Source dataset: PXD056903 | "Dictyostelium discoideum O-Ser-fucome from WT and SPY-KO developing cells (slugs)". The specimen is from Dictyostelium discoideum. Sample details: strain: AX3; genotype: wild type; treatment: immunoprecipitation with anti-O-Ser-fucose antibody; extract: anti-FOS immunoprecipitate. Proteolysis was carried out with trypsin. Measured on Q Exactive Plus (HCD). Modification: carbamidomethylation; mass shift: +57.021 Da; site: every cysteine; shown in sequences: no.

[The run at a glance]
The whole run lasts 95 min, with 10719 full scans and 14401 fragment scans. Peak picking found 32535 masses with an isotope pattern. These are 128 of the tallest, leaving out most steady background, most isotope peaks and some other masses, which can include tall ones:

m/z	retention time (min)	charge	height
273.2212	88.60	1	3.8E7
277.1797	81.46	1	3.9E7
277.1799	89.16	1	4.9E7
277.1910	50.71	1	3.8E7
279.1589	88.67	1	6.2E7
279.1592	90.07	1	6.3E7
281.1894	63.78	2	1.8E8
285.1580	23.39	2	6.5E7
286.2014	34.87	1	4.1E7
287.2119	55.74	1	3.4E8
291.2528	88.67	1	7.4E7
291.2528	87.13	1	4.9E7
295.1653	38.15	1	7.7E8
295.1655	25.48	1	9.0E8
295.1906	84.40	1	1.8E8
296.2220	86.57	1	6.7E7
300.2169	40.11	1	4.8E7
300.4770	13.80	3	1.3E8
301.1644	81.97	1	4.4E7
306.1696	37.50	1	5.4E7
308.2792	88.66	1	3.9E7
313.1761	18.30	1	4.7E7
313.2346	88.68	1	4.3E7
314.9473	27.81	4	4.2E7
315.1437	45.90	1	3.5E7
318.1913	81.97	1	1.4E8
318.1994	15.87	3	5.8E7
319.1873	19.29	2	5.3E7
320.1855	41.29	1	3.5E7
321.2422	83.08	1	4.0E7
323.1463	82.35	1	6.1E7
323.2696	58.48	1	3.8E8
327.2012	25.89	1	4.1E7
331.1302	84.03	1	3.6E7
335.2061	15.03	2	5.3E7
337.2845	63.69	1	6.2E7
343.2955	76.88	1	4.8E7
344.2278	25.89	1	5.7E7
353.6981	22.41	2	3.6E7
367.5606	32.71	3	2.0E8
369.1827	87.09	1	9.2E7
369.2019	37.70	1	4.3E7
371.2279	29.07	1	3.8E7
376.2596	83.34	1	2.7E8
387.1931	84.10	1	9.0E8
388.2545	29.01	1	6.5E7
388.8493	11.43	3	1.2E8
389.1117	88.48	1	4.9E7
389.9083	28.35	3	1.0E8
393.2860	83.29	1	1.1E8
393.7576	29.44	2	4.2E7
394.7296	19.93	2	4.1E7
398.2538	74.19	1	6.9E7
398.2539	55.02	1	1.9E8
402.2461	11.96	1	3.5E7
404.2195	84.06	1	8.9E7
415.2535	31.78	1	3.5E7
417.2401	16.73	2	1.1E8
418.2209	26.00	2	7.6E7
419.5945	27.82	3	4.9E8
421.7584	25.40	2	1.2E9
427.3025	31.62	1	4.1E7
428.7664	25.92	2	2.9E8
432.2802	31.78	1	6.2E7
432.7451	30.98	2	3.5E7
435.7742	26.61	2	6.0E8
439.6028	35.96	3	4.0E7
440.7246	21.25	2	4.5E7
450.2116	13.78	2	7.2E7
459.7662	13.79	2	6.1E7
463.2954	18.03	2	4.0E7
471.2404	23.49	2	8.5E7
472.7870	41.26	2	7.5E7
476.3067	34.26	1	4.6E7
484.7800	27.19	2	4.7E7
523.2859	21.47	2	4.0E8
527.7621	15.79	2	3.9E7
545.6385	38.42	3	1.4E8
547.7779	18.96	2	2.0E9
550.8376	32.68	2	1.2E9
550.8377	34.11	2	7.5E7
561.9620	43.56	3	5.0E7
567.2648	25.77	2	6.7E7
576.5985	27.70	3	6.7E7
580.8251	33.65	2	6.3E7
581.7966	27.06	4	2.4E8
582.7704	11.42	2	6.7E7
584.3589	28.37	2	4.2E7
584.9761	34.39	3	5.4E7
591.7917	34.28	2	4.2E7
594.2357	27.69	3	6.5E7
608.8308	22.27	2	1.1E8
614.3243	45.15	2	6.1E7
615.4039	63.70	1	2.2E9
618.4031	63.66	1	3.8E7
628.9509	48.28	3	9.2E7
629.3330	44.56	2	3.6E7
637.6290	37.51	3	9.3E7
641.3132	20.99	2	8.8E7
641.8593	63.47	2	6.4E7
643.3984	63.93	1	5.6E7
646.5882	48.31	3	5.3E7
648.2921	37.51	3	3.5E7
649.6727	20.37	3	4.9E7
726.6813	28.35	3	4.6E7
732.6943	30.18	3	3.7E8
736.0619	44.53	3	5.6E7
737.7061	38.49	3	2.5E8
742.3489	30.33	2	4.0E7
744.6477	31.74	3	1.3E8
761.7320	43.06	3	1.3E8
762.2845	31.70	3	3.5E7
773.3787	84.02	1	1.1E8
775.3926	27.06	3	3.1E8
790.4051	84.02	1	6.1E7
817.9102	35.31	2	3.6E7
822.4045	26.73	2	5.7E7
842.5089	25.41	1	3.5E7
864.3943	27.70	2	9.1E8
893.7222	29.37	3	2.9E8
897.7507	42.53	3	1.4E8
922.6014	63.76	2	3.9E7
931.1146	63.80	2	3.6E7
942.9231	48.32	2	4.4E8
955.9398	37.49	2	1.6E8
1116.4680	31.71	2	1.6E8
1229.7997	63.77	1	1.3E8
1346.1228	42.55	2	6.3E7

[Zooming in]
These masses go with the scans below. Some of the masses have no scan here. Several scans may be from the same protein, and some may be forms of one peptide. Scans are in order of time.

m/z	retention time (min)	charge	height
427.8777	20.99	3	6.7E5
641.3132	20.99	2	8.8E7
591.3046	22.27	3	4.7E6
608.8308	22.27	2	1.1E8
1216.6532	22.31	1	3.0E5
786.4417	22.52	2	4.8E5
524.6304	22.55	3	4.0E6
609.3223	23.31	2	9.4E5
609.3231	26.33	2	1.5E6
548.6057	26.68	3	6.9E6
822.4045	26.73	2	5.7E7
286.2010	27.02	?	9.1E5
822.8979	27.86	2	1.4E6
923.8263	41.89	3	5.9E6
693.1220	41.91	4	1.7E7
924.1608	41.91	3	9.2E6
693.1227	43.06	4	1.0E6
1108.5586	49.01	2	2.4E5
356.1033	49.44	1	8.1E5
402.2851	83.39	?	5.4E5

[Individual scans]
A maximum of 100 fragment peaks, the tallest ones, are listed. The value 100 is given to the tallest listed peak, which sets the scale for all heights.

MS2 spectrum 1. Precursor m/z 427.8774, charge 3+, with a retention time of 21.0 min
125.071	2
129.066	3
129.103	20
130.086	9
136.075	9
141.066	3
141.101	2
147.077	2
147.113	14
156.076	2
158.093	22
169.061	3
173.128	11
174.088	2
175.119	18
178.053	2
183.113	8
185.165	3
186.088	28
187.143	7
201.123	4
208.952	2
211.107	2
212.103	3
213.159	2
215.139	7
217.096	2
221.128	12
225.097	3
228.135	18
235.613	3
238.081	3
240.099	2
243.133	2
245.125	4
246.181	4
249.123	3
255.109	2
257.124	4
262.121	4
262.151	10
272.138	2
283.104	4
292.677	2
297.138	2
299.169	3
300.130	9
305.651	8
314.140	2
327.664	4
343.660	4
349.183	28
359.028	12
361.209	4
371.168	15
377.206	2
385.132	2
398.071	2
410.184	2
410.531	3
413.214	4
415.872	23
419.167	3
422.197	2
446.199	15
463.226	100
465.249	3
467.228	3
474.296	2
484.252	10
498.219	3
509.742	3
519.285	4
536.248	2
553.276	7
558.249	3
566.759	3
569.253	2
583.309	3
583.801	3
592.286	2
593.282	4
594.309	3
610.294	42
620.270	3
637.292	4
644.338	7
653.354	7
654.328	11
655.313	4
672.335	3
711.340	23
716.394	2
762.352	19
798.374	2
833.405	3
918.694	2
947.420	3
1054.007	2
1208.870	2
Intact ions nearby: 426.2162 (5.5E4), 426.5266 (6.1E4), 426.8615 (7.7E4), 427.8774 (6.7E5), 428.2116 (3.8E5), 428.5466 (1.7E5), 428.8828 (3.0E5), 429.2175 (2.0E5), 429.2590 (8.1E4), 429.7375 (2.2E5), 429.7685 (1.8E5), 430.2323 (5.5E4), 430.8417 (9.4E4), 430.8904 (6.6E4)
Peak identities: 175.119 y(1) +R, 262.151 y(2) +S, 349.183 y(3) +S, 463.226 y(4) +N, 610.294 y(5) +F, 305.651 y(5)^2, 711.340 y(6) +T, 798.374 y(7) +S, 228.135 b(2) +IN, 299.169 b(3) +A, 413.214 b(4) +N, 484.252 b(5) +A, 672.335 b(7) +ST, 158.093 y(1)-NH3, 245.125 y(2)-NH3, 446.199 y(4)-NH3, 592.286 y(5)-H2O, 297.138 y(5)-NH3^2, 211.107 b(2)-NH3, 467.228 b(5)-NH3, 553.276 b(6)-H2O, 644.338 a(7), 422.197 precursor-NH3^3, 186.088 int. NA, 221.128 int. TF-CO, 249.123 int. TF, 257.124 int. ANA, 262.121 int. FN, 300.130 int. NAN, 371.168 int. NANA
Candidate peptides:
1. INANASTFNSSR, firm
Protein: Nuclear pore complex protein DDB_G0274915 (DDB_G0274915, Q555D2)

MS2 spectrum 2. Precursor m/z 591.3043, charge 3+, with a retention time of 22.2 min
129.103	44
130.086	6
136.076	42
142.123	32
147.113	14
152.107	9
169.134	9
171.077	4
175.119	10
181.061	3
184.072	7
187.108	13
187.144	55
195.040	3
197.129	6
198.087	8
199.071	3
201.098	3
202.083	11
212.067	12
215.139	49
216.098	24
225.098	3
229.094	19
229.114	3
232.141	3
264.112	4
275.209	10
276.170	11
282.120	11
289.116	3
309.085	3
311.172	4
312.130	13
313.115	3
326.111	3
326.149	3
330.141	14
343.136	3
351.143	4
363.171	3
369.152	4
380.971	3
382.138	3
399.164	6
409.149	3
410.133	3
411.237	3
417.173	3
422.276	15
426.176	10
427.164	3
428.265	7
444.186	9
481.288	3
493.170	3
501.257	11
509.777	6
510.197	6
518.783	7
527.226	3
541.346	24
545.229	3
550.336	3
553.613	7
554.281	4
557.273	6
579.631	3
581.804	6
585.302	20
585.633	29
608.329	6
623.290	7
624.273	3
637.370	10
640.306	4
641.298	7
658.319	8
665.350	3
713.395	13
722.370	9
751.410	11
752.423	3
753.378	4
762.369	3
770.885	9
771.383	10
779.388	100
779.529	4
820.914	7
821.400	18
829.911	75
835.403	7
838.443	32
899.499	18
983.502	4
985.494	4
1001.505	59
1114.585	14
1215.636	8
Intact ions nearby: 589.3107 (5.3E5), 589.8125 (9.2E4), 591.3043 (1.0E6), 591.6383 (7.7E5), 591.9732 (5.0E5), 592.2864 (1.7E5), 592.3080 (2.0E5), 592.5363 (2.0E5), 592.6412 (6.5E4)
Peak identities: 147.113 y(1) +K, 275.209 y(2) +K, 422.276 y(3) +F, 550.336 y(4) +Q, 637.370 y(5) +S, 751.410 y(6) +N, 838.443 y(7) +S, 1001.505 y(8) +Y, 501.257 y(8)^2, 1114.585 y(9) +I, 1215.636 y(10) +T, 608.329 y(10)^2, 665.350 y(11)^2 +N, 722.370 y(12)^2 +N, 779.388 y(13)^2 +N, 829.911 y(14)^2 +T, 553.613 y(14)^3, 215.139 b(2) +IT, 557.273 b(5) +NNN, 658.319 b(6) +T, 129.103 y(1)-H2O, 130.086 y(1)-NH3, 983.502 y(8)-H2O, 770.885 y(13)-NH3^2, 820.914 y(14)-H2O^2, 197.129 b(2)-H2O, 311.172 b(3)-H2O, 640.306 b(6)-H2O, 641.298 b(6)-NH3, 753.378 b(7)-H2O, 187.144 a(2), 585.302 precursor-H2O^3, 585.633 precursor-NH3^3, 184.072 int. SN-H2O, 198.087 int. TN-H2O, 201.098 int. NN-CO, 202.083 int. SN, 216.098 int. TN, 229.094 int. NN, 276.170 int. FK, 289.116 int. SNS, 312.130 int. TNN-H2O, 330.141 int. TNN, 343.136 int. NNN, 417.173 int. SNSQ, 444.186 int. TNNN, 136.076 imm. Y, 771.383 y(13)-NH3^2 isotope
Candidate peptides:
1. ITNNNTIYSNSQFKK, firm
Protein: Nuclear pore complex protein DDB_G0274915 (DDB_G0274915, Q555D2)

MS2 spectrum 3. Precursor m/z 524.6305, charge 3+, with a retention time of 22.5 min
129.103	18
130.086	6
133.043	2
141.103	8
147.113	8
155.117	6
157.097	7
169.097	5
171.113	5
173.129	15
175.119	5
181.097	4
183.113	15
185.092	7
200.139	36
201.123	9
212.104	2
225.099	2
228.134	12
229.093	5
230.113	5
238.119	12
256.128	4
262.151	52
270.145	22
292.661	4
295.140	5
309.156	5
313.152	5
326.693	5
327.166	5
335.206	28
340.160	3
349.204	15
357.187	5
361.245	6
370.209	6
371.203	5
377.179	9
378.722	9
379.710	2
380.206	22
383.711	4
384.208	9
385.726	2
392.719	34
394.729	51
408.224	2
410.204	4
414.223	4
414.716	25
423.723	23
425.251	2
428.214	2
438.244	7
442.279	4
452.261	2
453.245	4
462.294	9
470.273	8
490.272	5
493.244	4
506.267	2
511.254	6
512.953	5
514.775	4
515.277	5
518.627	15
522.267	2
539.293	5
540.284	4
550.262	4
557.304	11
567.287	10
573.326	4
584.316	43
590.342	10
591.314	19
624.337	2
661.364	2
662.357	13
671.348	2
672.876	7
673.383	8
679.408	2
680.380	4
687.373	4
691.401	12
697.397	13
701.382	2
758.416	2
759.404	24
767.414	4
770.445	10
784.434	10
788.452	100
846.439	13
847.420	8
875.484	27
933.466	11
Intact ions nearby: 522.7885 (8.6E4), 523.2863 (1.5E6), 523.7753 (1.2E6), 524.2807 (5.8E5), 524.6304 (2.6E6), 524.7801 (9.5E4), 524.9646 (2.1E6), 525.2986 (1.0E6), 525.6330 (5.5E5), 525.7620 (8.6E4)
Peak identities: 147.113 y(1) +K, 361.245 y(3) +TL, 462.294 y(4) +T, 691.401 y(6) +TQ, 788.452 y(7) +P, 394.729 y(7)^2, 875.484 y(8) +S, 438.244 y(8)^2, 672.876 y(12)^2, 228.134 b(2) +NI, 470.273 b(4) +KN, 584.316 b(5) +N, 292.661 b(5)^2, 697.397 b(6) +L, 349.204 b(6)^2, 784.434 b(7) +S, 392.719 b(7)^2, 129.103 y(1)-H2O, 130.086 y(1)-NH3, 573.326 y(5)-NH3, 673.383 y(6)-H2O, 770.445 y(7)-H2O, 385.726 y(7)-H2O^2, 452.261 b(4)-H2O, 453.245 b(4)-NH3, 567.287 b(5)-NH3, 680.380 b(6)-NH3, 383.711 b(7)-H2O^2, 384.208 b(7)-NH3^2, 200.139 a(2), 442.279 a(4), 518.627 precursor-H2O^3, 157.097 int. SP-CO, 173.129 int. LS-CO, 183.113 int. LS-H2O, 185.092 int. SP, 201.123 int. LS, 212.104 int. TQ-H2O, 229.093 int. NN, 230.113 int. TQ, 309.156 int. PTQ-H2O, 327.166 int. PTQ, 357.187 int. KNN, 428.214 int. PTQT
Candidate peptides:
1. NIKNNLSPTQTTLK, firm
Protein: Nuclear pore complex protein DDB_G0274915 (DDB_G0274915, Q555D2)

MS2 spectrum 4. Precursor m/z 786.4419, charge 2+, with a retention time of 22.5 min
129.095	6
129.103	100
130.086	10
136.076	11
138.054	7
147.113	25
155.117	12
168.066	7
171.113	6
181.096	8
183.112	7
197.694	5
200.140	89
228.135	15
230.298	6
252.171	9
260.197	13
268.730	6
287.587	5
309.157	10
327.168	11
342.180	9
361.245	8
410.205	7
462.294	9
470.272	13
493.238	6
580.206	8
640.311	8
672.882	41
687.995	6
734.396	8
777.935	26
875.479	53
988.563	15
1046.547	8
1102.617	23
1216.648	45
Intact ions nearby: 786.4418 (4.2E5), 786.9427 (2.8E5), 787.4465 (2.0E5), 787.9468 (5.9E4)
Same neutral mass as scan 3, at another charge and at about the same time. Shared peaks include scan 3's b(2), b(4), y(1), y(3), y(4), y(8) and y(12)^2.
Peak identities: 147.113 y(1) +K, 260.197 y(2) +L, 361.245 y(3) +T, 462.294 y(4) +T, 875.479 y(8), 988.563 y(9) +L, 1102.617 y(10) +N, 1216.648 y(11) +N, 672.882 y(12)^2 +K, 228.135 b(2) +NI, 470.272 b(4) +KN, 129.103 y(1)-H2O, 130.086 y(1)-NH3, 200.140 a(2), 777.935 precursor-NH3^2, 309.157 int. PTQ-H2O, 327.168 int. PTQ, 342.180 int. NNL
Candidate peptides:
1. NIKNNLSPTQTTLK, firm
Protein: Nuclear pore complex protein DDB_G0274915 (DDB_G0274915, Q555D2)

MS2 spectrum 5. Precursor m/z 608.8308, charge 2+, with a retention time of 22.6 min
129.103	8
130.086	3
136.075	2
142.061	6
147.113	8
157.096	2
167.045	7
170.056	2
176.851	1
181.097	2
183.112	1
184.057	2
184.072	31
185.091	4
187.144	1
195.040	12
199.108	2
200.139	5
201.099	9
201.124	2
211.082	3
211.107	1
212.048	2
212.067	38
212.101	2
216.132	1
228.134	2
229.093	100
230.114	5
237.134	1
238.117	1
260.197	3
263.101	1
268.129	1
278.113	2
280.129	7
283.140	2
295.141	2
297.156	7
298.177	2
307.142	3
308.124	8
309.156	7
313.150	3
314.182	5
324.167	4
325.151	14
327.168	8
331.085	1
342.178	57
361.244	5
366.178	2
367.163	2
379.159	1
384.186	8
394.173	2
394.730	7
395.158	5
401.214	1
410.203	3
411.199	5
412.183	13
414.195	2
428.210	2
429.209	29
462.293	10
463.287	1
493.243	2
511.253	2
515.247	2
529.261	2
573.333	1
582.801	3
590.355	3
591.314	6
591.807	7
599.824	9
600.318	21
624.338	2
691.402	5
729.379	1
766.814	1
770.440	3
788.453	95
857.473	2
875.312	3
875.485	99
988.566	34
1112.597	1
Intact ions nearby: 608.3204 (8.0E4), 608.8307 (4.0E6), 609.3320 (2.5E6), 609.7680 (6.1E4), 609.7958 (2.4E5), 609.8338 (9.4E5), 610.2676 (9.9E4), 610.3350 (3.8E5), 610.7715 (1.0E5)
Compared with scan 4, this peptide measures about 355.22 Da lighter. Shared peaks include that scan's y(1), y(2), y(3), y(4), y(8) and y(9).
Peak identities: 147.113 y(1) +K, 260.197 y(2) +L, 361.244 y(3) +T, 462.293 y(4) +T, 590.355 y(5) +Q, 691.402 y(6) +T, 788.453 y(7) +P, 394.730 y(7)^2, 875.485 y(8) +S, 988.566 y(9) +L, 229.093 b(2) +NN, 342.178 b(3) +L, 429.209 b(4) +S, 129.103 y(1)-H2O, 130.086 y(1)-NH3, 770.440 y(7)-H2O, 857.473 y(8)-H2O, 211.082 b(2)-H2O, 212.067 b(2)-NH3, 324.167 b(3)-H2O, 325.151 b(3)-NH3, 411.199 b(4)-H2O, 412.183 b(4)-NH3, 201.099 a(2), 314.182 a(3), 401.214 a(4), 599.824 precursor-H2O^2, 600.318 precursor-NH3^2, 157.096 int. SP-CO, 181.097 int. PT-H2O, 183.112 int. LS-H2O, 185.091 int. SP, 199.108 int. PT, 200.139 int. NL-CO, 201.124 int. LS, 228.134 int. NL, 230.114 int. TQ, 298.177 int. LSP, 309.156 int. PTQ-H2O, 327.168 int. PTQ, 529.261 int. PTQTT
Candidate peptides:
1. NNLSPTQTTLK, firm
Protein: Nuclear pore complex protein DDB_G0274915 (DDB_G0274915, Q555D2)

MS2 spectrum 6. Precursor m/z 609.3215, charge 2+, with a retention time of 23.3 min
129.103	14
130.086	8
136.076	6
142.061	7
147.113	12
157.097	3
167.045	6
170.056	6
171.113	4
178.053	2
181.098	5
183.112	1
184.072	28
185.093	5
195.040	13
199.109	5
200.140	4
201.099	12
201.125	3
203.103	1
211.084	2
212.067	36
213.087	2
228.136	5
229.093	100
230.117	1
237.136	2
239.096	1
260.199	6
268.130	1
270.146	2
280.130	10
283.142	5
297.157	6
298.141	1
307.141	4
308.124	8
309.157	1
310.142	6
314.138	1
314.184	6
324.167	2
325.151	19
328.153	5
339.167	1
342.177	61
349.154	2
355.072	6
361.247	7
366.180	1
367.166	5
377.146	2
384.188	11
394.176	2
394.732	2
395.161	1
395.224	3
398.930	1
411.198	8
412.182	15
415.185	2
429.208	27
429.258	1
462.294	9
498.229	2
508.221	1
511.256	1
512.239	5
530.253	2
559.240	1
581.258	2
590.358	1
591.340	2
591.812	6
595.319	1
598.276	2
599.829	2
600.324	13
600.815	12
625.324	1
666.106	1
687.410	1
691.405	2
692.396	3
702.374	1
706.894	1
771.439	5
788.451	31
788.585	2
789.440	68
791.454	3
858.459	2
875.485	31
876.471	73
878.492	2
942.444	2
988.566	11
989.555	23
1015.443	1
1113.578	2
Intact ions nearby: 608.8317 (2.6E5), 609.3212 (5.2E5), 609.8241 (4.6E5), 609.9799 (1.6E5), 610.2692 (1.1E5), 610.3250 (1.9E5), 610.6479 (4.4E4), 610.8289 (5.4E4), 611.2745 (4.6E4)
Compared with scan 5, the neutral mass is about 0.98 Da heavier. Recurring here: scan 5's b(2), b(3), b(4), y(1), y(2), y(3) and y(4). Shifted by that mass, divided by the ion's charge: that scan's y(5) to 591.340, y(7) to 789.440, y(7)^2 to 395.224, y(8) to 876.471, y(9) to 989.555.
Peak identities: 147.113 y(1) +K, 260.199 y(2) +L, 361.247 y(3) +T, 462.294 y(4) +T, 591.340 y(5) +Q(+0.98), 789.440 y(7) +PT, 395.224 y(7)^2, 876.471 y(8) +S, 989.555 y(9) +L, 229.093 b(2) +NN, 342.177 b(3) +L, 429.208 b(4) +S, 129.103 y(1)-H2O, 130.086 y(1)-NH3, 858.459 y(8)-H2O, 211.084 b(2)-H2O, 212.067 b(2)-NH3, 324.167 b(3)-H2O, 325.151 b(3)-NH3, 411.198 b(4)-H2O, 412.182 b(4)-NH3, 201.099 a(2), 314.184 a(3), 600.324 precursor-H2O^2, 600.815 precursor-NH3^2, 157.097 int. SP-CO, 171.113 int. PT-CO, 181.098 int. PT-H2O, 183.112 int. LS-H2O, 185.093 int. SP, 199.109 int. PT, 200.140 int. NL-CO, 201.125 int. LS, 203.103 int. TT, 228.136 int. NL, 310.142 int. PTQ(+0.98)-H2O, 328.153 int. PTQ(+0.98), 415.185 int. SPTQ(+0.98)
Candidate peptides:
1. NNLSPTQ(+0.98)TTLK, good
Protein: Nuclear pore complex protein DDB_G0274915 (DDB_G0274915, Q555D2)

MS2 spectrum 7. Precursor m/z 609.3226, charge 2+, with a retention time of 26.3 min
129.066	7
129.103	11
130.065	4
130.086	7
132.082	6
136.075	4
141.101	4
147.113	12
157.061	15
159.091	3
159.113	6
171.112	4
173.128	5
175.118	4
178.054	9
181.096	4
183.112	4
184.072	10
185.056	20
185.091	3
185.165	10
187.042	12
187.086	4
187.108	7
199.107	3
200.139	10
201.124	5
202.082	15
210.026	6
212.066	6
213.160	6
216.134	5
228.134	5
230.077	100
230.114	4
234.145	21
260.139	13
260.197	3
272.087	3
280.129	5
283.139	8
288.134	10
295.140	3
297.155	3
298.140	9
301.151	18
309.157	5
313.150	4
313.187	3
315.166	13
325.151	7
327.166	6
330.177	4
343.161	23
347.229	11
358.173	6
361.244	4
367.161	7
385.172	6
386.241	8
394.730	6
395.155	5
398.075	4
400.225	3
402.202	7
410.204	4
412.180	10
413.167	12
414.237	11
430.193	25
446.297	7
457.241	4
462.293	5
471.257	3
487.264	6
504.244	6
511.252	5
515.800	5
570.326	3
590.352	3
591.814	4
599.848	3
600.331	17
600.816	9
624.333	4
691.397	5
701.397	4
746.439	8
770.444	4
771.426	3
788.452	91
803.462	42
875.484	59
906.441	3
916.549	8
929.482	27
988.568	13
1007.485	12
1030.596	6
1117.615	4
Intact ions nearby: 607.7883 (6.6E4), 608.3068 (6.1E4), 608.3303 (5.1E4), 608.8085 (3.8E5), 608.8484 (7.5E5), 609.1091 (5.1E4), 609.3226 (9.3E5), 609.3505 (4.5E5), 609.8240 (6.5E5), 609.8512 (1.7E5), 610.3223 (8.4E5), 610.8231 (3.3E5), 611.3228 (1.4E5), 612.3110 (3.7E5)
The same precursor as scan 6, but 3 min later. A modification may sit on another residue here, which would move the fragments between the two sites. Shared peaks include that scan's y(1), y(2), y(3) and y(4).
Peak identities: 147.113 y(1) +K, 260.197 y(2) +L, 361.244 y(3) +T, 462.293 y(4) +T, 590.352 y(5) +Q, 691.397 y(6) +T, 788.452 y(7) +P, 394.730 y(7)^2, 875.484 y(8) +S, 988.568 y(9) +L, 230.077 b(2) +NN(+0.98), 343.161 b(3) +L, 430.193 b(4) +S, 129.103 y(1)-H2O, 130.086 y(1)-NH3, 770.444 y(7)-H2O, 771.426 y(7)-NH3, 212.066 b(2)-H2O, 325.151 b(3)-H2O, 412.180 b(4)-H2O, 413.167 b(4)-NH3, 202.082 a(2), 315.166 a(3), 171.112 int. PT-CO, 173.128 int. LS-CO, 181.096 int. PT-H2O, 183.112 int. LS-H2O, 185.091 int. SP, 199.107 int. PT, 201.124 int. LS, 230.114 int. TQ, 309.157 int. PTQ-H2O, 327.166 int. PTQ
Candidate peptides:
1. NN(+0.98)LSPTQTTLK, fair
2. N(+0.98)NLSPTQTTLK, speculative
Positional isomers that this scan does not fully resolve.
Protein: Nuclear pore complex protein DDB_G0274915 (DDB_G0274915, Q555D2)

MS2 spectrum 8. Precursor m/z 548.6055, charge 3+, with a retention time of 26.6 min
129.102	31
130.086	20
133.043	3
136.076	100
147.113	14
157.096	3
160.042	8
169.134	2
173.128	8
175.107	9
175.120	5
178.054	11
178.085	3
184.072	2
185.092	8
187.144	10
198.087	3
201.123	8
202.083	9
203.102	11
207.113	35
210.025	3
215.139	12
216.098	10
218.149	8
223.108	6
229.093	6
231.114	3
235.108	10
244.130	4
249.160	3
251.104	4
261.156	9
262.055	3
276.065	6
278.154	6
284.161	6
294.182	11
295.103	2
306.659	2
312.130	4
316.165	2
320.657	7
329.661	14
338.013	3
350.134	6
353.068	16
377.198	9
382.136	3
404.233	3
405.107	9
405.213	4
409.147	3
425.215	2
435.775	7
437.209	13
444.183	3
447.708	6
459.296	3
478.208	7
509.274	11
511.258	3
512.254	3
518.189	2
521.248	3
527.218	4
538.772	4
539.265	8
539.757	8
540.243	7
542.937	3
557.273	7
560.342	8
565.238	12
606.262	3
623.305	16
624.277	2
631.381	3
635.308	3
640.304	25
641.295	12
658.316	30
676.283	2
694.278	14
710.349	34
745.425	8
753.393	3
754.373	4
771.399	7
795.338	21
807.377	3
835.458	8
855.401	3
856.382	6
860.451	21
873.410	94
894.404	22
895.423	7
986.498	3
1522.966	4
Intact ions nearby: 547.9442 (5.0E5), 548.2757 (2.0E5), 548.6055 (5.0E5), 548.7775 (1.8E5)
Against scan 2, this peptide measures about 128.10 Da lighter. The peaks in common include scan 2's b(2), b(5), b(6) and y(1). Shifted by that mass, divided by the ion's charge: that scan's y(3) to 294.182 (y(2) here), y(5) to 509.274 (y(4) here), y(7) to 710.349 (y(6) here), y(8) to 873.410 (y(7) here), y(8)^2 to 437.209 (y(7)^2 here).
Peak identities: 147.113 y(1) +K, 294.182 y(2) +F, 509.274 y(4) +SQ, 710.349 y(6) +SN, 873.410 y(7) +Y, 437.209 y(7)^2, 986.498 y(8) +I, 215.139 b(2) +IT, 557.273 b(5) +NNN, 658.316 b(6) +T, 771.399 b(7) +I, 129.102 y(1)-H2O, 130.086 y(1)-NH3, 404.233 y(3)-H2O, 405.213 y(3)-NH3, 855.401 y(7)-H2O, 856.382 y(7)-NH3, 425.215 b(4)-H2O, 539.265 b(5)-H2O, 540.243 b(5)-NH3, 640.304 b(6)-H2O, 641.295 b(6)-NH3, 753.393 b(7)-H2O, 754.373 b(7)-NH3, 187.144 a(2), 542.937 precursor-NH3^3, 184.072 int. SN-H2O, 198.087 int. TN-H2O, 202.083 int. SN, 216.098 int. TN, 223.108 int. YS-CO, 229.093 int. NN, 251.104 int. YS, 444.183 int. TNNN, 136.076 imm. Y
Candidate peptides:
1. ITNNNTIYSNSQFK, firm
Protein: Nuclear pore complex protein DDB_G0274915 (DDB_G0274915, Q555D2)

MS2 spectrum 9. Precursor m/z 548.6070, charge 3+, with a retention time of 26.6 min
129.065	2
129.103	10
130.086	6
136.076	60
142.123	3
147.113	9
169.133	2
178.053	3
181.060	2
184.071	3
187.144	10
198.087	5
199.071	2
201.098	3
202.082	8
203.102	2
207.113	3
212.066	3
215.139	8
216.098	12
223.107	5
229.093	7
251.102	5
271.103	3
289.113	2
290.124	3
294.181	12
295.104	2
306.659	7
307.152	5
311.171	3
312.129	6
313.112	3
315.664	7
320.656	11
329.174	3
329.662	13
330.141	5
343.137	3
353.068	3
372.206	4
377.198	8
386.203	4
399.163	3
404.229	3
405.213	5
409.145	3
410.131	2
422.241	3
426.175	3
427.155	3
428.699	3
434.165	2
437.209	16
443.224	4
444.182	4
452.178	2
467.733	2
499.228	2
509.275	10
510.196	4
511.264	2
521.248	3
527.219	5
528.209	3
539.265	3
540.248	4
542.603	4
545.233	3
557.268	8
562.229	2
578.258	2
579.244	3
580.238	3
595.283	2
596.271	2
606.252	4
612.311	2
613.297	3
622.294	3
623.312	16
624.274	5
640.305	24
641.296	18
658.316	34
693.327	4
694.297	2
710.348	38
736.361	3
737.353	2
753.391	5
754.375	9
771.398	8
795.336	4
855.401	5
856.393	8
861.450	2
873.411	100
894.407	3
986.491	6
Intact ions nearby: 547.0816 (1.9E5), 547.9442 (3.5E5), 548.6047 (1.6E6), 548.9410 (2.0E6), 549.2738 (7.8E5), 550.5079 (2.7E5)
Same precursor as scan 8 and at about the same time. Shared peaks include that scan's b(7), y(1), y(2), y(4), y(6), y(7), y(7)^2 and y(8).
Peak identities: 147.113 y(1) +K, 294.181 y(2) +F, 422.241 y(3) +Q, 509.275 y(4) +S, 623.312 y(5) +N, 710.348 y(6) +S, 873.411 y(7) +Y, 437.209 y(7)^2, 986.491 y(8) +I, 215.139 b(2) +IT, 443.224 b(4) +NN, 557.268 b(5) +N, 658.316 b(6) +T, 771.398 b(7) +I, 129.103 y(1)-H2O, 130.086 y(1)-NH3, 404.229 y(3)-H2O, 405.213 y(3)-NH3, 693.327 y(6)-NH3, 855.401 y(7)-H2O, 856.393 y(7)-NH3, 428.699 y(7)-NH3^2, 311.171 b(3)-H2O, 640.305 b(6)-H2O, 641.296 b(6)-NH3, 753.391 b(7)-H2O, 754.375 b(7)-NH3, 187.144 a(2), 542.603 precursor-H2O^3, 184.071 int. SN-H2O, 198.087 int. TN-H2O, 201.098 int. NN-CO, 202.082 int. SN, 216.098 int. TN, 223.107 int. YS-CO, 229.093 int. NN, 251.102 int. YS, 271.103 int. SNS-H2O, 289.113 int. SNS, 312.129 int. TNN-H2O, 330.141 int. TNN, 343.137 int. NNN, 444.182 int. TNNN, 452.178 int. YSNS, 136.076 imm. Y
Candidate peptides:
1. ITNNNTIYSNSQFK, firm
Protein: Nuclear pore complex protein DDB_G0274915 (DDB_G0274915, Q555D2)

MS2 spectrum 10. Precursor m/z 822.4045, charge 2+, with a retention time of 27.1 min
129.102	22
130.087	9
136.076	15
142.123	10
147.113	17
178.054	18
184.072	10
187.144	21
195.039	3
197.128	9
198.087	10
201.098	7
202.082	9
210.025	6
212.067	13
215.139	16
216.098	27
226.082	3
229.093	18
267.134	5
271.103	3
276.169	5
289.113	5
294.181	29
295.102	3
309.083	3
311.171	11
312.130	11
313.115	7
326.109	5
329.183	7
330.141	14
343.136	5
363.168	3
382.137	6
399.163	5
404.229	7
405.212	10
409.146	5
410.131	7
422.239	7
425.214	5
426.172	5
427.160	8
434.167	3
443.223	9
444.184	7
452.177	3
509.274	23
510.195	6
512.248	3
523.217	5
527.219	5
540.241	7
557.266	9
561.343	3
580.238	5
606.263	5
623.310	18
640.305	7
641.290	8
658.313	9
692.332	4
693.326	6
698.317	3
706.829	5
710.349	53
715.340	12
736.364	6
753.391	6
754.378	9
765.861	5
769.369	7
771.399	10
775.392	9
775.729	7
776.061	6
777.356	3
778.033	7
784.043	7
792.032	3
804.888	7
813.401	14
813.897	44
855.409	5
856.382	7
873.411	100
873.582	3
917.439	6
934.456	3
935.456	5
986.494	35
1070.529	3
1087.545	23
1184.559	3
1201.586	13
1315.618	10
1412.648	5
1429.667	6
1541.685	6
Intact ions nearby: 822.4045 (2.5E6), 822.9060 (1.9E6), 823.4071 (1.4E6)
Same neutral mass as scan 8, in a different charge state and at about the same time. Shared peaks include that scan's b(6), b(7), y(1), y(2), y(4), y(6), y(7) and y(8).
Peak identities: 147.113 y(1) +K, 294.181 y(2) +F, 422.239 y(3) +Q, 509.274 y(4) +S, 623.310 y(5) +N, 710.349 y(6) +S, 873.411 y(7) +Y, 986.494 y(8) +I, 1087.545 y(9) +T, 1201.586 y(10) +N, 1315.618 y(11) +N, 1429.667 y(12) +N, 715.340 y(12)^2, 765.861 y(13)^2 +T, 215.139 b(2) +IT, 329.183 b(3) +N, 443.223 b(4) +N, 557.266 b(5) +N, 658.313 b(6) +T, 771.399 b(7) +I, 934.456 b(8) +Y, 129.102 y(1)-H2O, 130.087 y(1)-NH3, 276.169 y(2)-H2O, 404.229 y(3)-H2O, 405.212 y(3)-NH3, 692.332 y(6)-H2O, 693.326 y(6)-NH3, 855.409 y(7)-H2O, 856.382 y(7)-NH3, 1184.559 y(10)-NH3, 1412.648 y(12)-NH3, 706.829 y(12)-NH3^2, 197.128 b(2)-H2O, 311.171 b(3)-H2O, 425.214 b(4)-H2O, 540.241 b(5)-NH3, 640.305 b(6)-H2O, 641.290 b(6)-NH3, 753.391 b(7)-H2O, 754.378 b(7)-NH3, 917.439 b(8)-NH3, 187.144 a(2), 813.401 precursor-H2O^2, 813.897 precursor-NH3^2, 184.072 int. SN-H2O, 198.087 int. TN-H2O, 201.098 int. NN-CO, 202.082 int. SN, 216.098 int. TN, 229.093 int. NN, 271.103 int. SNS-H2O, 289.113 int. SNS, 312.130 int. TNN-H2O, 330.141 int. TNN, 343.136 int. NNN, 363.168 int. SQF, 444.184 int. TNNN, 452.177 int. YSNS, 136.076 imm. Y
Candidate peptides:
1. ITNNNTIYSNSQFK, firm
Protein: Nuclear pore complex protein DDB_G0274915 (DDB_G0274915, Q555D2)

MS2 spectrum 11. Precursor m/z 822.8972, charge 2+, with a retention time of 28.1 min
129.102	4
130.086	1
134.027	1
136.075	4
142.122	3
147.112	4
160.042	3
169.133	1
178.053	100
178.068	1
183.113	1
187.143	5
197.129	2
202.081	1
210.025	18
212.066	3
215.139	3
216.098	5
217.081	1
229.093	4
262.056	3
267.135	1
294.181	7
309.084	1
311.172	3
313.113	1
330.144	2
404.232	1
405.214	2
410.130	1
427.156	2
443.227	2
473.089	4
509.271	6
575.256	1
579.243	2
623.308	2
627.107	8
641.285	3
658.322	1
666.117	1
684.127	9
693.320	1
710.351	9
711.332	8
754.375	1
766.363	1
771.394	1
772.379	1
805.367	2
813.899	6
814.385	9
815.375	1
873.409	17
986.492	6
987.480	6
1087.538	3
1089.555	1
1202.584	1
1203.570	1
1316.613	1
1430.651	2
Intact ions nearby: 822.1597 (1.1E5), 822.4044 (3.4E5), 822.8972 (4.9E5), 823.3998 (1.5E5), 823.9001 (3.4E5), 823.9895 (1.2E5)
Compared with scan 9, the neutral mass is about 0.98 Da heavier. Recurring here: scan 9's b(4), y(1), y(2), y(4), y(5), y(6), y(7) and y(8). Moved by the same mass: scan 9's b(7) to 772.379.
Peak identities: 147.112 y(1) +K, 294.181 y(2) +F, 509.271 y(4) +SQ, 623.308 y(5) +N, 710.351 y(6) +S, 873.409 y(7) +Y, 986.492 y(8) +I, 1087.538 y(9) +T, 1316.613 y(11) +NN(+0.98), 1430.651 y(12) +N, 766.363 y(13)^2 +T, 215.139 b(2) +IT, 443.227 b(4) +NN, 772.379 b(7) +N(+0.98)TI, 129.102 y(1)-H2O, 130.086 y(1)-NH3, 404.232 y(3)-H2O, 405.214 y(3)-NH3, 693.320 y(6)-NH3, 197.129 b(2)-H2O, 311.172 b(3)-H2O, 641.285 b(6)-H2O, 754.375 b(7)-H2O, 187.143 a(2), 813.899 precursor-H2O^2, 814.385 precursor-NH3^2, 136.075 imm. Y
Candidate peptides:
1. ITNNN(+0.98)TIYSNSQFK, good
Protein: Nuclear pore complex protein DDB_G0274915 (DDB_G0274915, Q555D2)

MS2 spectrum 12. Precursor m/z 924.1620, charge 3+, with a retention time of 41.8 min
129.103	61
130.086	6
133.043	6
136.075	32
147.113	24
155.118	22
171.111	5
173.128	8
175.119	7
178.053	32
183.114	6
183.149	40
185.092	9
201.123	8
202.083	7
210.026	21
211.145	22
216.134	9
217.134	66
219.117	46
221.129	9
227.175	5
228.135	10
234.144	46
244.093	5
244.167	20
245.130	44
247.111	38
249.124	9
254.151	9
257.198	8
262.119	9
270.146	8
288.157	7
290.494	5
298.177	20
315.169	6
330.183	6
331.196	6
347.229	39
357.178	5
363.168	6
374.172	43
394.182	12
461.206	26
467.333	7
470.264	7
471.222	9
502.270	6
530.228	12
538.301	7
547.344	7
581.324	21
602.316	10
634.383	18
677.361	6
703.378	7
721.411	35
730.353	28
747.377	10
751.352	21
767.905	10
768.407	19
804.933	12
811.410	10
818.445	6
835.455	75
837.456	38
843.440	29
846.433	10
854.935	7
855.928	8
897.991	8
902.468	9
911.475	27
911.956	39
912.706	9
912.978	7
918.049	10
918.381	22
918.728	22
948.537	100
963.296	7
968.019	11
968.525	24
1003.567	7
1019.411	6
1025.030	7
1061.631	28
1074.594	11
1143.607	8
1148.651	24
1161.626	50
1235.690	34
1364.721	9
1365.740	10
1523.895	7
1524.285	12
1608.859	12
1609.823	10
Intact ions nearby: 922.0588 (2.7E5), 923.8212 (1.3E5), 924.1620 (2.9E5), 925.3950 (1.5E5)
Peak identities: 147.113 y(1) +K, 234.144 y(2) +S, 347.229 y(3) +L, 547.344 y(5) +SI, 634.383 y(6) +S, 721.411 y(7) +S, 835.455 y(8) +N, 948.537 y(9) +I, 1061.631 y(10) +I, 1148.651 y(11) +S, 1235.690 y(12) +S, 1364.721 y(13) +E, 1608.859 y(15) +PF, 804.933 y(15)^2, 257.198 b(2) +KK, 129.103 b(2)^2, 467.333 b(4) +PI, 1003.567 b(9), 1074.594 b(10) +A, 1161.626 b(11) +S, 581.324 b(11)^2, 703.378 b(13)^2 +PF, 767.905 b(14)^2 +E, 811.410 b(15)^2 +S, 854.935 b(16)^2 +S, 911.475 b(17)^2 +I, 968.019 b(18)^2 +I, 1025.030 b(19)^2 +N, 130.086 y(1)-NH3, 216.134 y(2)-H2O, 1143.607 b(11)-H2O, 846.433 b(16)-NH3^2, 902.468 b(17)-H2O^2, 173.128 int. IS-CO, 183.114 int. IS-H2O, 183.149 int. PI-CO, 185.092 int. SP, 201.123 int. IS, 202.083 int. NS, 211.145 int. PI, 217.134 int. PF-CO, 221.129 int. TF-CO, 227.175 int. II, 228.135 int. IN, 245.130 int. PF, 249.124 int. TF, 262.119 int. FN, 270.146 int. ISS-H2O, 288.157 int. ISS, 298.177 int. PIS, 315.169 int. INS, 363.168 int. TFN, 374.172 int. PFE, 461.206 int. SPFE, 768.407 b(14)^2 isotope, 968.525 b(18)^2 isotope
Candidate peptides:
1. KKPISSTFNASPFESSIINSSSILSK at M+1, firm
Protein: Nuclear pore complex protein DDB_G0274915 (DDB_G0274915, Q555D2)

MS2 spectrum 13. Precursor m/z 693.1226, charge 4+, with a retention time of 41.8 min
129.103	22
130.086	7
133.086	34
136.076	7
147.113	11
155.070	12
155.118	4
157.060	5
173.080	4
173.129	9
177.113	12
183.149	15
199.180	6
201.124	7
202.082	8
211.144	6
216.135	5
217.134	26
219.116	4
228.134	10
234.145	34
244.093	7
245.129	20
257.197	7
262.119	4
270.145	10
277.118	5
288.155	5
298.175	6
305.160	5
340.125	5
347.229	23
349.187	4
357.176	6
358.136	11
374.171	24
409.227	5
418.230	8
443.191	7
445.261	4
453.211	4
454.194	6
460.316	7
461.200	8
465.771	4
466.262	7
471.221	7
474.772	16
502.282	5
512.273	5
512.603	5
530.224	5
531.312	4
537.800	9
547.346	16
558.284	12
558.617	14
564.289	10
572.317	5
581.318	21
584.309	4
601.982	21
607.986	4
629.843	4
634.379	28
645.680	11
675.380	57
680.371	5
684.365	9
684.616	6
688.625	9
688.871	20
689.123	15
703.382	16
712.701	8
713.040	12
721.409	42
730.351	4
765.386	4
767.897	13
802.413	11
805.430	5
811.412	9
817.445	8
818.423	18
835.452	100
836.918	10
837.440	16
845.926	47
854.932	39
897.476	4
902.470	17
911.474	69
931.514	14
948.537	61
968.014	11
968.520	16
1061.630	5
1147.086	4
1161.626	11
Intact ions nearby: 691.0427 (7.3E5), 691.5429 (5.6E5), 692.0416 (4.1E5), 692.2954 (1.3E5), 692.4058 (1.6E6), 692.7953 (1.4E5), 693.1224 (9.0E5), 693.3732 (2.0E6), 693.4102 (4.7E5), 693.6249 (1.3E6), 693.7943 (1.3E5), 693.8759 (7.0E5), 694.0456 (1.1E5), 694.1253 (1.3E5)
Peak identities: 147.113 y(1) +K, 234.145 y(2) +S, 347.229 y(3) +L, 460.316 y(4) +I, 547.346 y(5) +S, 634.379 y(6) +S, 721.409 y(7) +S, 835.452 y(8) +N, 418.230 y(8)^2, 948.537 y(9) +I, 474.772 y(9)^2, 1061.630 y(10) +I, 531.312 y(10)^2, 257.197 b(2) +KK, 129.103 b(2)^2, 445.261 b(8)^2, 502.282 b(9)^2 +N, 537.800 b(10)^2 +A, 1161.626 b(11) +S, 581.318 b(11)^2, 629.843 b(12)^2 +P, 703.382 b(13)^2 +F, 767.897 b(14)^2 +E, 512.273 b(14)^3, 811.412 b(15)^2 +S, 854.932 b(16)^2 +S, 911.474 b(17)^2 +I, 607.986 b(17)^3, 968.014 b(18)^2 +I, 645.680 b(18)^3, 712.701 b(20)^3 +NS, 130.086 y(1)-NH3, 216.135 y(2)-H2O, 817.445 y(8)-H2O, 818.423 y(8)-NH3, 409.227 y(8)-H2O^2, 931.514 y(9)-NH3, 465.771 y(9)-H2O^2, 466.262 y(9)-NH3^2, 572.317 b(11)-H2O^2, 802.413 b(15)-H2O^2, 845.926 b(16)-H2O^2, 902.470 b(17)-H2O^2, 688.625 precursor-H2O^4, 688.871 precursor-NH3^4, 173.129 int. IS-CO, 183.149 int. PI-CO, 201.124 int. IS, 202.082 int. NS, 211.144 int. PI, 217.134 int. PF-CO, 228.134 int. IN, 245.129 int. PF, 262.119 int. FN, 270.145 int. ISS-H2O, 277.118 int. FE, 288.155 int. ISS, 298.175 int. PIS, 374.171 int. PFE, 461.200 int. SPFE, 512.603 b(14)^3 isotope, 689.123 precursor-NH3^4 isotope, 713.040 b(20)^3 isotope, 968.520 b(18)^2 isotope
Candidate peptides:
1. KKPISSTFNASPFESSIINSSSILSK, firm
Protein: Nuclear pore complex protein DDB_G0274915 (DDB_G0274915, Q555D2)

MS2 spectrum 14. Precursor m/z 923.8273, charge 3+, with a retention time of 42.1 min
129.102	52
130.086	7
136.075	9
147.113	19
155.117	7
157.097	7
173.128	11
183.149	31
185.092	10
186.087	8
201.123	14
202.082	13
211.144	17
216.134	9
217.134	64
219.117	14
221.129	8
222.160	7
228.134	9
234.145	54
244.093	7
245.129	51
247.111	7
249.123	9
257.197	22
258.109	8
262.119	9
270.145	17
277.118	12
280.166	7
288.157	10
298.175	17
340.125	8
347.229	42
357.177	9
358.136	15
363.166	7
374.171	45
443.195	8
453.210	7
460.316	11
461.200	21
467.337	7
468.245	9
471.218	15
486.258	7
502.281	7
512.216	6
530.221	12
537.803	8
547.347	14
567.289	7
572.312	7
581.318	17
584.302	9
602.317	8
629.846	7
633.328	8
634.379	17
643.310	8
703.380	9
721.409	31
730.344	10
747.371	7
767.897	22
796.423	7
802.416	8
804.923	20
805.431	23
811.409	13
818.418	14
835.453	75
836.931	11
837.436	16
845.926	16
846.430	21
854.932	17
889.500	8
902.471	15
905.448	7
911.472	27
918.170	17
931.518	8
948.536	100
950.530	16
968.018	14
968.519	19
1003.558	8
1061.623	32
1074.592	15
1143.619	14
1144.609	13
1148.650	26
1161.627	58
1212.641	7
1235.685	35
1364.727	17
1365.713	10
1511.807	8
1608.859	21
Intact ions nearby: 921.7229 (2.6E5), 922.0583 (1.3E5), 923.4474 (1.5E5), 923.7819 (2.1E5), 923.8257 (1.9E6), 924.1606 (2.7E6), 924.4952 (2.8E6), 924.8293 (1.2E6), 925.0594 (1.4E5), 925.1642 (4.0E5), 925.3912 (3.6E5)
Same neutral mass as scan 13, in a different charge state and at about the same time. Shared peaks include that scan's y(3), y(4), y(5), y(6), y(7), y(8), y(9) and y(10).
Peak identities: 147.113 y(1) +K, 234.145 y(2) +S, 347.229 y(3) +L, 460.316 y(4) +I, 547.347 y(5) +S, 634.379 y(6) +S, 721.409 y(7) +S, 835.453 y(8) +N, 948.536 y(9) +I, 1061.623 y(10) +I, 1148.650 y(11) +S, 1235.685 y(12) +S, 1364.727 y(13) +E, 1511.807 y(14) +F, 1608.859 y(15) +P, 804.923 y(15)^2, 257.197 b(2) +KK, 129.102 b(2)^2, 467.337 b(4) +PI, 1003.558 b(9), 502.281 b(9)^2, 1074.592 b(10) +A, 537.803 b(10)^2, 1161.627 b(11) +S, 581.318 b(11)^2, 629.846 b(12)^2 +P, 703.380 b(13)^2 +F, 767.897 b(14)^2 +E, 811.409 b(15)^2 +S, 854.932 b(16)^2 +S, 911.472 b(17)^2 +I, 968.018 b(18)^2 +I, 130.086 y(1)-NH3, 216.134 y(2)-H2O, 818.418 y(8)-NH3, 931.518 y(9)-NH3, 796.423 y(15)-NH3^2, 1143.619 b(11)-H2O, 1144.609 b(11)-NH3, 572.312 b(11)-H2O^2, 802.416 b(15)-H2O^2, 845.926 b(16)-H2O^2, 902.471 b(17)-H2O^2, 157.097 int. SP-CO, 173.128 int. IS-CO, 183.149 int. PI-CO, 185.092 int. SP, 186.087 int. NA, 201.123 int. IS, 202.082 int. NS, 211.144 int. PI, 217.134 int. PF-CO, 221.129 int. TF-CO, 228.134 int. IN, 245.129 int. PF, 249.123 int. TF, 262.119 int. FN, 270.145 int. ISS-H2O, 277.118 int. FE, 280.166 int. PIS-H2O, 288.157 int. ISS, 298.175 int. PIS, 363.166 int. TFN, 374.171 int. PFE, 461.200 int. SPFE, 486.258 int. PISST, 633.328 int. PISSTF, 805.431 y(15)^2 isotope, 846.430 b(16)-H2O^2 isotope, 968.519 b(18)^2 isotope
Candidate peptides:
1. KKPISSTFNASPFESSIINSSSILSK, firm
Protein: Nuclear pore complex protein DDB_G0274915 (DDB_G0274915, Q555D2)

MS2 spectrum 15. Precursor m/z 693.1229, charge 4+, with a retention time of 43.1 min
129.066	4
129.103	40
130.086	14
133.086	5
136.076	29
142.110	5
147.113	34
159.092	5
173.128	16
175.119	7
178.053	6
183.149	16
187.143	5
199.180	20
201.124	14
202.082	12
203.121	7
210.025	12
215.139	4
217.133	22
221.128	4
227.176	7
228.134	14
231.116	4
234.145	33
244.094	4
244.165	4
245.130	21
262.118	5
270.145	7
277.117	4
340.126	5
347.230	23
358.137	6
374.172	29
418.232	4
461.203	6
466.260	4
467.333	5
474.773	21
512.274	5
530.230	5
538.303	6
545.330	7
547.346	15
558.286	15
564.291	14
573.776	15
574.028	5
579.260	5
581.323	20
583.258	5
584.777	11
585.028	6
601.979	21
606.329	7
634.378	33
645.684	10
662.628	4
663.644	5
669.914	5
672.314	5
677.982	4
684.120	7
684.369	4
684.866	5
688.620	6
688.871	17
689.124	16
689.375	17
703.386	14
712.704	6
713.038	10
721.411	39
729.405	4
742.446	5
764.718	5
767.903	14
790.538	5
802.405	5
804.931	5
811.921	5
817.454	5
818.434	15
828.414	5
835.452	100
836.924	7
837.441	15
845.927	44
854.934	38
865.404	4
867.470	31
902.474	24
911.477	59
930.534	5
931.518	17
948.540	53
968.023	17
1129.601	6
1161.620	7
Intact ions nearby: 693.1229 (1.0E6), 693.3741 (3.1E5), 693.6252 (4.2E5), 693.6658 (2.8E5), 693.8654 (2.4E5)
Same precursor as scan 13. The peaks in common include scan 13's y(3), y(5), y(6), y(7), y(8), y(8)^2, y(9) and y(9)^2.
Peak identities: 147.113 y(1) +K, 234.145 y(2) +S, 347.230 y(3) +L, 547.346 y(5) +SI, 634.378 y(6) +S, 721.411 y(7) +S, 835.452 y(8) +N, 418.232 y(8)^2, 948.540 y(9) +I, 474.773 y(9)^2, 804.931 y(15)^2, 129.103 b(2)^2 +KK, 467.333 b(4) +PI, 742.446 b(7) +SST, 1161.620 b(11), 581.323 b(11)^2, 703.386 b(13)^2 +PF, 767.903 b(14)^2 +E, 512.274 b(14)^3, 854.934 b(16)^2 +SS, 911.477 b(17)^2 +I, 968.023 b(18)^2 +I, 645.684 b(18)^3, 712.704 b(20)^3 +NS, 130.086 y(1)-NH3, 817.454 y(8)-H2O, 818.434 y(8)-NH3, 930.534 y(9)-H2O, 931.518 y(9)-NH3, 466.260 y(9)-NH3^2, 802.405 b(15)-H2O^2, 845.927 b(16)-H2O^2, 902.474 b(17)-H2O^2, 688.620 precursor-H2O^4, 688.871 precursor-NH3^4, 173.128 int. IS-CO, 199.180 int. II-CO, 201.124 int. IS, 202.082 int. NS, 217.133 int. PF-CO, 227.176 int. II, 228.134 int. IN, 245.130 int. PF, 262.118 int. FN, 277.117 int. FE, 374.172 int. PFE, 461.203 int. SPFE, 689.124 precursor-NH3^4 isotope, 689.375 precursor-NH3^4 2nd isotope, 713.038 b(20)^3 isotope
Candidate peptides:
1. KKPISSTFNASPFESSIINSSSILSK, firm
Protein: Nuclear pore complex protein DDB_G0274915 (DDB_G0274915, Q555D2)

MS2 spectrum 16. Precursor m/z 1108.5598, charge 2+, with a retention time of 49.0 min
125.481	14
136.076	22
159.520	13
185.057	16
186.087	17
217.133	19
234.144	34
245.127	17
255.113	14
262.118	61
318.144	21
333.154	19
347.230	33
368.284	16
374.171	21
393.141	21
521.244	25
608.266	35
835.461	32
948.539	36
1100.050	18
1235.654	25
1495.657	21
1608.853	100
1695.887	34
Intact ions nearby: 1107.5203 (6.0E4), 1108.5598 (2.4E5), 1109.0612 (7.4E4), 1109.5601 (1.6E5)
Relative to scan 14, this peptide measures about 553.36 Da lighter. The peaks in common include that scan's y(2), y(3), y(8), y(9) and y(15). Shifted by that mass: scan 14's b(10) to 521.244 (b(5) here), b(11) to 608.266 (b(6) here).
Peak identities: 234.144 y(2) +SK, 347.230 y(3) +L, 835.461 y(8), 948.539 y(9) +I, 1608.853 y(15), 1695.887 y(16) +S, 521.244 b(5), 608.266 b(6) +S, 318.144 b(3)-H2O, 1100.050 precursor-NH3^2, 186.087 int. NA, 217.133 int. PF-CO, 245.127 int. PF, 262.118 int. FN, 374.171 int. PFE
Candidate peptides:
1. STFNASPFESSIINSSSILSK, good
Protein: Nuclear pore complex protein DDB_G0274915 (DDB_G0274915, Q555D2)

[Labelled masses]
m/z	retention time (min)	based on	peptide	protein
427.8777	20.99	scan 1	INANASTFNSSR	DDB_G0274915
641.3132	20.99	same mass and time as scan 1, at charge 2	INANASTFNSSR	DDB_G0274915
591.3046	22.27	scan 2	ITNNNTIYSNSQFKK	DDB_G0274915
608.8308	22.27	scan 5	NNLSPTQTTLK	DDB_G0274915
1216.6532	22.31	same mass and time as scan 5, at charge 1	NNLSPTQTTLK	DDB_G0274915
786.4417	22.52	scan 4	NIKNNLSPTQTTLK	DDB_G0274915
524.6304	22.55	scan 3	NIKNNLSPTQTTLK	DDB_G0274915
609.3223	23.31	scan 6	NNLSPTQ(+0.98)TTLK	DDB_G0274915
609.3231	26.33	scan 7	NN(+0.98)LSPTQTTLK (site uncertain)	DDB_G0274915
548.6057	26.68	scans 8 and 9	ITNNNTIYSNSQFK	DDB_G0274915
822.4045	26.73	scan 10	ITNNNTIYSNSQFK	DDB_G0274915
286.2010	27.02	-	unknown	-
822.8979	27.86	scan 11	ITNNN(+0.98)TIYSNSQFK	DDB_G0274915
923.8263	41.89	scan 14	KKPISSTFNASPFESSIINSSSILSK	DDB_G0274915
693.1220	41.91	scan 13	KKPISSTFNASPFESSIINSSSILSK	DDB_G0274915
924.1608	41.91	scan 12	KKPISSTFNASPFESSIINSSSILSK at M+1	DDB_G0274915
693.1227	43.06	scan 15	KKPISSTFNASPFESSIINSSSILSK	DDB_G0274915
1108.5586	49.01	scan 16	STFNASPFESSIINSSSILSK	DDB_G0274915
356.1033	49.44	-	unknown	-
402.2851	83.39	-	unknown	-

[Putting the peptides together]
- Scans 1, 2, 3, 4, 5, 6, 7, 8, 9, 10, 11, 12, 13, 14, 15 and 16: 7 peptides of Nuclear pore complex protein DDB_G0274915 (DDB_G0274915, Q555D2). These scans cover residues 258-323 of its 1839 residues.